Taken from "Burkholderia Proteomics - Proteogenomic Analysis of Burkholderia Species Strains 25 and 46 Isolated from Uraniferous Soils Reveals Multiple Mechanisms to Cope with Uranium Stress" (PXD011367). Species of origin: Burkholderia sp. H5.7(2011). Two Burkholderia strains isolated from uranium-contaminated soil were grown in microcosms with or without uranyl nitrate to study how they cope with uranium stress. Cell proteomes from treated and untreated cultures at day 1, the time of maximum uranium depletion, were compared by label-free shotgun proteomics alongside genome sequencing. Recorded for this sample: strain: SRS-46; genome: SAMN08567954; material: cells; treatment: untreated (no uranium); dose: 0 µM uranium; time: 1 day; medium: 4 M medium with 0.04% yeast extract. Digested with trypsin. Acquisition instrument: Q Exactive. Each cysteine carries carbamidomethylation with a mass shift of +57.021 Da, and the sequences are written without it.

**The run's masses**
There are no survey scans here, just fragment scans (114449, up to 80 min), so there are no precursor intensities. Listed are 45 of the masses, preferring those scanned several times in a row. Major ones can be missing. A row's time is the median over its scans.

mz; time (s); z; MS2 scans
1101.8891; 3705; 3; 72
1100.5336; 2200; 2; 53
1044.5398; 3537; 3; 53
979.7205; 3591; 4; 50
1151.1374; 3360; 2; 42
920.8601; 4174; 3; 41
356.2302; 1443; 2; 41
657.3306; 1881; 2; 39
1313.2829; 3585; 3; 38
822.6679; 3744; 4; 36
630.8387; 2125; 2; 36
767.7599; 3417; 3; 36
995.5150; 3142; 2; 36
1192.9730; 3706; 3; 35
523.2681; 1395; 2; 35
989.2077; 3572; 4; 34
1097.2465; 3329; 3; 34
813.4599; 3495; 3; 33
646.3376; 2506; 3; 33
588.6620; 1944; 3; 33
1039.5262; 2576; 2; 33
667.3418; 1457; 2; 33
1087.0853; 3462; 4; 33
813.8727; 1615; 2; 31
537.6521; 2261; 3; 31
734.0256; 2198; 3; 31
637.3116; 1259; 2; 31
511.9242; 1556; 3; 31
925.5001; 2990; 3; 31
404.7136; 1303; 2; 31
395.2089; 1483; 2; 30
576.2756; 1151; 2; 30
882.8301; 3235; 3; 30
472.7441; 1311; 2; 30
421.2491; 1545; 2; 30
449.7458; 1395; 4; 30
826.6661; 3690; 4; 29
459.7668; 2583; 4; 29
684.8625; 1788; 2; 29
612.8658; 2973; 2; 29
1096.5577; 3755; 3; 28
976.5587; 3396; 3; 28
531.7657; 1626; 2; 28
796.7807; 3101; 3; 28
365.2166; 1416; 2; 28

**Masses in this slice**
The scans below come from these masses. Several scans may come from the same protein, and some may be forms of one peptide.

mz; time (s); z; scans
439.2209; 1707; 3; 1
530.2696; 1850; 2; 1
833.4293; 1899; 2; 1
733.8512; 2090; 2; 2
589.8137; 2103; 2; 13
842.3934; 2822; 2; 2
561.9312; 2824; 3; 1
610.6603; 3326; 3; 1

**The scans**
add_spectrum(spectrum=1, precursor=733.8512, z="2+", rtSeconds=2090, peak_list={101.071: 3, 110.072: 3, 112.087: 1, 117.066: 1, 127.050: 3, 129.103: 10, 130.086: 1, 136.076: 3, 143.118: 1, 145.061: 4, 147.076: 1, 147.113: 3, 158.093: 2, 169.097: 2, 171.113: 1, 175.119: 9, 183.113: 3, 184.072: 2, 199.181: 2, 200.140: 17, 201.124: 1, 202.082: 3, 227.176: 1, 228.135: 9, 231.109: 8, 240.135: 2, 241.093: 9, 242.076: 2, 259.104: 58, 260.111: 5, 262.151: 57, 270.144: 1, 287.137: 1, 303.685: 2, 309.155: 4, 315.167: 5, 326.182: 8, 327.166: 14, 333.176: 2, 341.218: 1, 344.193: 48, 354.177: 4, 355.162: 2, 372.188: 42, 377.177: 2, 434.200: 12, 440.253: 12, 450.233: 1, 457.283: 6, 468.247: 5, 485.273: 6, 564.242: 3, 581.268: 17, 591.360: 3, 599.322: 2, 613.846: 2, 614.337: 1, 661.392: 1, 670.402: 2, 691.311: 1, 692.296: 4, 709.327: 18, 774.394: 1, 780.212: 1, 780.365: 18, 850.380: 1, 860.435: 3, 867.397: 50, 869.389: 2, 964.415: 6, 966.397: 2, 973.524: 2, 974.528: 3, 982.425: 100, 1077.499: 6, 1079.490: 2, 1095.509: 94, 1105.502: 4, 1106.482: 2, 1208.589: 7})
Sequence: GSNIIDSAQFGDSR
Probability correct: 99%
From: Formyltetrahydrofolate deformylase (purU, A0AB74CZM1, Burkholderia ubonensis)
Fragment assignments: 101.071: imm. Q | 112.087: imm. R-NH3 | 117.066: a2 | 127.050: b2-H2O | 145.061: b2 | 158.093: y1-NH3 | 175.119: y1 | 184.072: internal SN-H2O | 199.181: internal II-CO | 200.140: internal NI-CO | 202.082: internal SN | 227.176: internal II | 228.135: internal NI | 231.109: a3 | 241.093: b3-H2O | 242.076: b3-NH3 | 259.104: b3 | 262.151: y2 | 287.137: internal SAQ | 315.167: internal SNI | 341.218: internal NII | 344.193: a4 | 354.177: b4-H2O | 355.162: b4-NH3 | 372.188: b4 | 377.177: y3 | 434.200: y4 | 468.247: b5-NH3 | 485.273: b5 | 564.242: y5-NH3 | 581.268: y5 | 691.311: y6-H2O | 692.296: y6-NH3 | 709.327: y6 | 780.365: y7 | 867.397: y8 | 964.415: y9-H2O | 982.425: y9 | 1077.499: y10-H2O | 1095.509: y10 | 1208.589: y11

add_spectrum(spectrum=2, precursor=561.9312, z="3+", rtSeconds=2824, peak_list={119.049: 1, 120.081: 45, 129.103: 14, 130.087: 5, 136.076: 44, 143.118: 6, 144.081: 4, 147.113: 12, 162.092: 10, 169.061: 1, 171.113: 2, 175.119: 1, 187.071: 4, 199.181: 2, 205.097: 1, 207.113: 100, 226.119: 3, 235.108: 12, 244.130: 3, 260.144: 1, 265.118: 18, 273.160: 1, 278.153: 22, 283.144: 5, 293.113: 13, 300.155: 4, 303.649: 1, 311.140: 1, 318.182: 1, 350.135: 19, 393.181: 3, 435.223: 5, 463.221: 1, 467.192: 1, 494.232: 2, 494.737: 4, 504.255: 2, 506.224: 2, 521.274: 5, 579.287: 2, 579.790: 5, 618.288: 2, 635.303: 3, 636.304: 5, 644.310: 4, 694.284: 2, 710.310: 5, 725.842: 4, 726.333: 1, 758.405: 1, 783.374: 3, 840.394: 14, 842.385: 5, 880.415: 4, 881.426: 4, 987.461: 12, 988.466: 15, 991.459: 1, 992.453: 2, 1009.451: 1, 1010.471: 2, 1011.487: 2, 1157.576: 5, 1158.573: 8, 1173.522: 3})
Sequence: SFYEGLFGFDKDMK
Probability correct: 99%
From: Glutathione-binding protein GsiB (DF015_13920, A0AB74D7Q4, Burkholderia ubonensis)
Fragment assignments: 120.081: imm. F | 129.103: y1-H2O | 130.087: y1-NH3 | 136.076: imm. Y | 143.118: internal GL-CO | 147.113: y1 | 169.061: internal EG-H2O | 171.113: internal GL | 187.071: internal EG | 205.097: internal FG | 207.113: a2 | 235.108: b2 | 244.130: internal DK | 260.144: y2-H2O | 265.118: internal YE-CO | 278.153: y2 | 283.144: internal FY-CO | 293.113: internal YE | 300.155: internal EGL | 311.140: internal FY | 318.182: internal GLF | 350.135: internal YEG | 393.181: y3 | 463.221: internal YEGL | 467.192: internal FGFD | 494.232: y8++ | 506.224: internal FDKD | 521.274: y4 | 579.287: y10++ | 618.288: y5-H2O | 636.304: y5 | 783.374: y6 | 840.394: y7 | 842.385: precursor++ | 987.461: y8 | 988.466: y8 isotope | 1157.576: y10

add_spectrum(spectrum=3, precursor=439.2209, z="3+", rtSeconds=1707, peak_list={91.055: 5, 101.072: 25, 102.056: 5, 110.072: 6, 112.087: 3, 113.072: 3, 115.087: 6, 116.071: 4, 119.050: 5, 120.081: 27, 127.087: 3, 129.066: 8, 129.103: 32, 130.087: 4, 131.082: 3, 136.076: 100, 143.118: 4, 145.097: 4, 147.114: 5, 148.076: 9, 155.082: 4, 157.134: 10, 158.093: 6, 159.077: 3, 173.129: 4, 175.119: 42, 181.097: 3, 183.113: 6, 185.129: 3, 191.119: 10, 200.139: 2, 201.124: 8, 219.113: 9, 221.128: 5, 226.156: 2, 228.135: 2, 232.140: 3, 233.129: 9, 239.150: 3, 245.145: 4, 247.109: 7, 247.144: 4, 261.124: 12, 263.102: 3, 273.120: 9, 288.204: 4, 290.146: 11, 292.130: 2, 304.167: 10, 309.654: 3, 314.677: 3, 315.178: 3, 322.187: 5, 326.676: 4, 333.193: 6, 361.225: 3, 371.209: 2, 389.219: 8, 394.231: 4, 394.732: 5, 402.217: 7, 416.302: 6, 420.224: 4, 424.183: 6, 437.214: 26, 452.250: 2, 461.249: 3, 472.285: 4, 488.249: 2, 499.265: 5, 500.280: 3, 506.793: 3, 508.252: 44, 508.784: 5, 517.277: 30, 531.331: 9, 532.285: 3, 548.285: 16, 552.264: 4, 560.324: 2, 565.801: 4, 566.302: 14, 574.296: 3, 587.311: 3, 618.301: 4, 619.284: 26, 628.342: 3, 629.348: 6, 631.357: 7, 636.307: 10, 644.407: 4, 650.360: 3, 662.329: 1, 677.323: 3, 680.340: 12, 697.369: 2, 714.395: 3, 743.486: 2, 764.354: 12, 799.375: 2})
Sequence: GAKPYYQAFDR
Probability correct: 99%
From: Formyltetrahydrofolate deformylase (purU, A0AB74CZM1, Burkholderia ubonensis)
Fragment assignments: 101.072: a2 | 112.087: imm. R-NH3 | 120.081: imm. F | 129.066: b2 | 136.076: imm. Y | 158.093: y1-NH3 | 175.119: y1 | 200.139: internal AK | 219.113: y3++ | 226.156: internal KP | 233.129: internal PY-CO | 239.150: b3-H2O | 261.124: internal PY | 263.102: internal FD | 273.120: y2-NH3 | 290.146: y2 | 292.130: internal YQ | 309.654: y5-H2O++ | 389.219: internal KPY | 437.214: y3 | 499.265: b5-H2O | 508.252: y4 | 517.277: b5 | 618.301: y5-H2O | 619.284: y5-NH3 | 636.307: y5 | 662.329: b6-H2O | 680.340: b6 | 799.375: y6

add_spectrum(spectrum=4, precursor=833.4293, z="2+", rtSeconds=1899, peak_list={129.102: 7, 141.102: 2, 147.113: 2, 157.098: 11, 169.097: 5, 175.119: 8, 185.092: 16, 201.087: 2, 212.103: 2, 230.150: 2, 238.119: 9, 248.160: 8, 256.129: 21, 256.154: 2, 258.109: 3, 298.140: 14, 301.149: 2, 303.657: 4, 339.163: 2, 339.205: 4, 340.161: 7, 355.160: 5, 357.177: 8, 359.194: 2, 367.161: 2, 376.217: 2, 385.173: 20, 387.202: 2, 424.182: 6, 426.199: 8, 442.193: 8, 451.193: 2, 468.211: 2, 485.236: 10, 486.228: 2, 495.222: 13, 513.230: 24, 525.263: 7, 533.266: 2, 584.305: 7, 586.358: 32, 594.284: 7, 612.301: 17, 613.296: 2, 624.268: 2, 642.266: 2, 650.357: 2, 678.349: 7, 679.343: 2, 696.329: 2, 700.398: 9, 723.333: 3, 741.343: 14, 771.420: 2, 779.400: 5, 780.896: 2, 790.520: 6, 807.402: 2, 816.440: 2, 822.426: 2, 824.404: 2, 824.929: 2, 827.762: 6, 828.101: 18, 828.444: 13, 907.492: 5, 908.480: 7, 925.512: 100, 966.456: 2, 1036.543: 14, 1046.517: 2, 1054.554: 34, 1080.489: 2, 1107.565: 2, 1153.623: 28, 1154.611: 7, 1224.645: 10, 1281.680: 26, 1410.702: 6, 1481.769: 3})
Sequence: SPAEGAVEPGANPLQTK
Probability correct: 99%
From: Ribonuclease P protein component (rnpA, A0A0J5XDA9, Burkholderia cepacia)
Fragment assignments: 129.102: y1-H2O | 141.102: internal PA-CO | 147.113: y1 | 157.098: a2 | 169.097: internal PA | 185.092: b2 | 201.087: internal AE | 212.103: internal NP | 230.150: y2-H2O | 238.119: b3-H2O | 248.160: y2 | 256.129: b3 | 258.109: internal AEG | 298.140: internal PAE | 339.205: internal PLQ | 340.161: internal PGAN | 355.160: internal PAEG | 357.177: a4 | 359.194: y3-NH3 | 367.161: b4-H2O | 376.217: y3 | 385.173: b4 | 424.182: b5-H2O | 426.199: internal PAEGA | 442.193: b5 | 485.236: a6 | 495.222: b6-H2O | 513.230: b6 | 525.263: internal PAEGAV | 584.305: a7 | 586.358: y5 | 594.284: b7-H2O | 612.301: b7 | 700.398: y6 | 723.333: b8-H2O | 741.343: b8 | 780.896: y16-H2O++ | 907.492: y9-H2O | 908.480: y9-NH3 | 925.512: y9 | 966.456: b11 | 1036.543: y10-H2O | 1054.554: y10 | 1080.489: b12 | 1153.623: y11 | 1224.645: y12 | 1281.680: y13 | 1481.769: y15

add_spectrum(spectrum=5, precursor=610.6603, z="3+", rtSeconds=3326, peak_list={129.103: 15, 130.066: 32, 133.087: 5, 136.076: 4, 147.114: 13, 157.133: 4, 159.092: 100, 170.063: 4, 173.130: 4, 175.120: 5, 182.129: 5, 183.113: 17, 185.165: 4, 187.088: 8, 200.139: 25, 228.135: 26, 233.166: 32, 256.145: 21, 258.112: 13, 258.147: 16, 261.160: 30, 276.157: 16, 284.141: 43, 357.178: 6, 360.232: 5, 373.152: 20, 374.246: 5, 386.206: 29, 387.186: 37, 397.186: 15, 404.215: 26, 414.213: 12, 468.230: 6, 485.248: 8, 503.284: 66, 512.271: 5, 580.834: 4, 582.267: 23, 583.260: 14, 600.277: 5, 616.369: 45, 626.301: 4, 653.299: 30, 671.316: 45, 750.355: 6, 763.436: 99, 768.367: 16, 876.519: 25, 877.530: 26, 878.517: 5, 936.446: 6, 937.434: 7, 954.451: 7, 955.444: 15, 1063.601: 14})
Sequence: QVWADAPWIFLVQEK
Probability correct: 99%
From: Glutathione-binding protein GsiB (DF015_13920, A0AB74D7Q4, Burkholderia ubonensis)
Fragment assignments: 129.103: y1-H2O | 130.066: y2-NH3++ | 147.114: y1 | 159.092: imm. W | 200.139: a2 | 228.135: b2 | 233.166: internal IF-CO | 256.145: internal PW-CO | 258.147: y2-H2O | 261.160: internal IF | 276.157: y2 | 284.141: internal PW | 357.178: internal VQE | 360.232: internal FLV | 373.152: internal WAD | 374.246: internal IFL | 386.206: y3-H2O | 387.186: y3-NH3 | 397.186: b3-NH3 | 404.215: y3 | 414.213: b3 | 468.230: b4-NH3 | 485.248: b4 | 503.284: y4 | 582.267: b5-H2O | 583.260: b5-NH3 | 600.277: b5 | 616.369: y5 | 653.299: b6-H2O | 671.316: b6 | 750.355: b7-H2O | 763.436: y6 | 768.367: b7 | 876.519: y7 | 877.530: y7 isotope | 936.446: b8-H2O | 937.434: b8-NH3 | 954.451: b8

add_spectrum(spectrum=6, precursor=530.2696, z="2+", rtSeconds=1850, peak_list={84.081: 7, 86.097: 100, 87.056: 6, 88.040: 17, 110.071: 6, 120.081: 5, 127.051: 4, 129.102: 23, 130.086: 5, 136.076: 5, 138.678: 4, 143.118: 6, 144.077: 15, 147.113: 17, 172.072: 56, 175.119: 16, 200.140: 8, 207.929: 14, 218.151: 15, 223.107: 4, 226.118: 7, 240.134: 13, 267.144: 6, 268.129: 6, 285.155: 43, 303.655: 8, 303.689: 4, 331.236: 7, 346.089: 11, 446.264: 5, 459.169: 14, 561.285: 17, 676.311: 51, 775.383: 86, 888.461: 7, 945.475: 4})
Sequence: NGLVDDGLEK
Probability correct: 99%
From: Glutathione-binding protein GsiB (DF015_13920, A0AB74D7Q4, Burkholderia ubonensis)
Fragment assignments: 84.081: imm. K-NH3 | 86.097: imm. L/I | 87.056: a1 | 88.040: imm. D | 129.102: y1-H2O | 130.086: y1-NH3 | 144.077: a2 | 147.113: y1 | 172.072: b2 | 267.144: b3-H2O | 268.129: b3-NH3 | 285.155: b3 | 446.264: y4 | 561.285: y5 | 676.311: y6 | 775.383: y7 | 888.461: y8 | 945.475: y9

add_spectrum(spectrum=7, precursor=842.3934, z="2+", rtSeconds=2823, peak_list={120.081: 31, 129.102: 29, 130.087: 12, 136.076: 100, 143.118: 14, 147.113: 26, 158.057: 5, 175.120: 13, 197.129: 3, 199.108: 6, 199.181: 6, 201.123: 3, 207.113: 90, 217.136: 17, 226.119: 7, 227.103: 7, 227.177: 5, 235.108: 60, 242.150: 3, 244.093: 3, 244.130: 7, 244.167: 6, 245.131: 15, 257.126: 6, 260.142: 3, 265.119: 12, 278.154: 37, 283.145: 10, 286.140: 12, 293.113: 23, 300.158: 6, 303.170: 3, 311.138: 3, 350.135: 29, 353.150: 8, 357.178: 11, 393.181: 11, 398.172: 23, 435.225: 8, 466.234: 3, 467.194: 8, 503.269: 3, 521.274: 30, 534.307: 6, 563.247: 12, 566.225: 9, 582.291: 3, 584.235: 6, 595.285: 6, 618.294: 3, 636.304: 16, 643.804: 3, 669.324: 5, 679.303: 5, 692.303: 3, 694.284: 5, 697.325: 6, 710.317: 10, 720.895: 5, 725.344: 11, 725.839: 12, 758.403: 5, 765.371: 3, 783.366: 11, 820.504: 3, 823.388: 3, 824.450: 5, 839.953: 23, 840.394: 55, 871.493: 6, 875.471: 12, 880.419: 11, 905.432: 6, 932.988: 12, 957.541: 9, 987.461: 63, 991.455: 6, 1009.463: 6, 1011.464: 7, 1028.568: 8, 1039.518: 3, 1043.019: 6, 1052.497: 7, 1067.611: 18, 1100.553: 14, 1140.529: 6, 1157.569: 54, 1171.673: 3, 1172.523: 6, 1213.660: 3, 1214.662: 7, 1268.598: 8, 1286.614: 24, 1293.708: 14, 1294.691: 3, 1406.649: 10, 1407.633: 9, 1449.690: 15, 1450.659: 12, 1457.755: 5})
Same neutral mass as scan 2, at another charge and at about the same time. The peaks in common include that scan's y2, y3, y4, y5, y6, y7, y8 and y10.
Sequence: SFYEGLFGFDKDMK
Probability correct: 99%
From: Glutathione-binding protein GsiB (DF015_13920, A0AB74D7Q4, Burkholderia ubonensis)
Fragment assignments: 120.081: imm. F | 129.102: y1-H2O | 130.087: y1-NH3 | 136.076: imm. Y | 147.113: y1 | 207.113: a2 | 235.108: b2 | 244.130: internal DK | 260.142: y2-H2O | 265.119: internal YE-CO | 278.154: y2 | 283.145: internal FY-CO | 293.113: internal YE | 300.158: internal EGL | 311.138: internal FY | 350.135: internal YEG | 393.181: y3 | 398.172: b3 | 467.194: internal FGFD | 503.269: y4-H2O | 521.274: y4 | 566.225: b5-H2O | 584.235: b5 | 618.294: y5-H2O | 636.304: y5 | 643.804: y11++ | 669.324: a6 | 679.303: b6-H2O | 697.325: b6 | 725.344: y12++ | 725.839: y12++ isotope | 765.371: y6-H2O | 783.366: y6 | 840.394: y7 | 987.461: y8 | 1100.553: y9 | 1140.529: y10-NH3 | 1157.569: y10 | 1268.598: y11-H2O | 1286.614: y11 | 1449.690: y12
Probably co-isolated: MIFPEPVISQAVEPK/2 at m/z 842.95, with 244.167: y2 | 245.131: b2 | 758.403: y7 | 871.493: y8 | 1067.611: y10 | 1293.708: y12

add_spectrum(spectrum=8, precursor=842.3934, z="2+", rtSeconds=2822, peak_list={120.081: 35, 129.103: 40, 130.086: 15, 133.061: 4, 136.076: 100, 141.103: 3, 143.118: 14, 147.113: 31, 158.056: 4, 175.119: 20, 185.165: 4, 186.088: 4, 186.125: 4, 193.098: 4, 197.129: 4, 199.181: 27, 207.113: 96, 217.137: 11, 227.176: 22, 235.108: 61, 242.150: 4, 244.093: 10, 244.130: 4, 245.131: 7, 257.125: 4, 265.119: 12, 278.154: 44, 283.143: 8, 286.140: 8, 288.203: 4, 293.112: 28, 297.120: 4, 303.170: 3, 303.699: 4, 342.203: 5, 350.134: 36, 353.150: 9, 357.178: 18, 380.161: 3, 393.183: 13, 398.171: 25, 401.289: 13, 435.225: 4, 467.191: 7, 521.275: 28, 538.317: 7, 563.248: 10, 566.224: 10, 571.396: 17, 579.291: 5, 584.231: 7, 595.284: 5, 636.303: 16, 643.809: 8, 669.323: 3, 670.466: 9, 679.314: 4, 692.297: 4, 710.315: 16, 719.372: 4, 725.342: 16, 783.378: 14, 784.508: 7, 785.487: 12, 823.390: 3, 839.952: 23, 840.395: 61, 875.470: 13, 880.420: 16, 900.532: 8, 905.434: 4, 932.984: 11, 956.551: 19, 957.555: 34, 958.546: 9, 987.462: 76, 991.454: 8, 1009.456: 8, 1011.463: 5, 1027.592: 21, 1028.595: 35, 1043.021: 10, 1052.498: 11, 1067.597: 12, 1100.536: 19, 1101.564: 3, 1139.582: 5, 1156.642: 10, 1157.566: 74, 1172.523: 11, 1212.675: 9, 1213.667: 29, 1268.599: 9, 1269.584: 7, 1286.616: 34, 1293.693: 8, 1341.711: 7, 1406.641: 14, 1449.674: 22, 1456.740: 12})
Same precursor as scan 7 and at about the same time. Recurring here: that scan's y7, y8, y9, y10, y11, y11++, y12 and y12++.
Sequence: SFYEGLFGFDKDMK
Probability correct: 99%
From: Glutathione-binding protein GsiB (DF015_13920, A0AB74D7Q4, Burkholderia ubonensis)
Fragment assignments: 120.081: imm. F | 129.103: y1-H2O | 130.086: y1-NH3 | 136.076: imm. Y | 147.113: y1 | 207.113: a2 | 235.108: b2 | 244.130: internal DK | 265.119: internal YE-CO | 278.154: y2 | 293.112: internal YE | 350.134: internal YEG | 380.161: b3-H2O | 393.183: y3 | 398.171: b3 | 467.191: internal FGFD | 521.275: y4 | 566.224: b5-H2O | 579.291: y10++ | 584.231: b5 | 636.303: y5 | 643.809: y11++ | 679.314: b6-H2O | 725.342: y12++ | 783.378: y6 | 840.395: y7 | 987.462: y8 | 1100.536: y9 | 1157.566: y10 | 1268.599: y11-H2O | 1269.584: y11-NH3 | 1286.616: y11 | 1406.641: b12 | 1449.674: y12

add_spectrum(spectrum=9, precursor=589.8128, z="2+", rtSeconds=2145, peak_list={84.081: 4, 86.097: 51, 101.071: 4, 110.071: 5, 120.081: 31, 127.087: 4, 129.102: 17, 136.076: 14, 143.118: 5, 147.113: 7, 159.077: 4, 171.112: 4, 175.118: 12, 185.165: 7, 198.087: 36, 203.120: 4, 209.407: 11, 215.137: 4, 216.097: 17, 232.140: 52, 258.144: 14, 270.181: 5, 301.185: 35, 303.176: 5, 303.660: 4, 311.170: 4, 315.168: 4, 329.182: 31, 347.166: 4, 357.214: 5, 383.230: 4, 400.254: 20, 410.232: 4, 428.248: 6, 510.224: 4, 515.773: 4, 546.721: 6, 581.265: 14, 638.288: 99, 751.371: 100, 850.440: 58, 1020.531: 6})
Sequence: not identified

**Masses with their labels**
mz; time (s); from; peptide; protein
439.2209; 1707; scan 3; GAKPYYQAFDR; purU
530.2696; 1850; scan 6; NGLVDDGLEK; Glutathione-binding protein GsiB (A0AB74D7Q4)
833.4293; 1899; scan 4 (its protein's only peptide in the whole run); SPAEGAVEPGANPLQTK; rnpA (rests on one peptide)
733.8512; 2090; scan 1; GSNIIDSAQFGDSR; purU
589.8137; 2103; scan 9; no label; -
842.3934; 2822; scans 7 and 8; SFYEGLFGFDKDMK; Glutathione-binding protein GsiB (A0AB74D7Q4)
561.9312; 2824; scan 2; SFYEGLFGFDKDMK; Glutathione-binding protein GsiB (A0AB74D7Q4)
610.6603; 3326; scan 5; QVWADAPWIFLVQEK; Glutathione-binding protein GsiB (A0AB74D7Q4)

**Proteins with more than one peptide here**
- Scans 1 and 3: 2 peptides of Formyltetrahydrofolate deformylase (purU, A0AB74CZM1, Burkholderia ubonensis). These scans cover residues 31-44 and 211-221 of its 294 residues.
- Scans 2, 5, 6, 7 and 8: 3 peptides of Glutathione-binding protein GsiB (DF015_13920, A0AB74D7Q4, Burkholderia ubonensis). These scans cover residues 64-77, 449-458 and 478-492 of its 520 residues.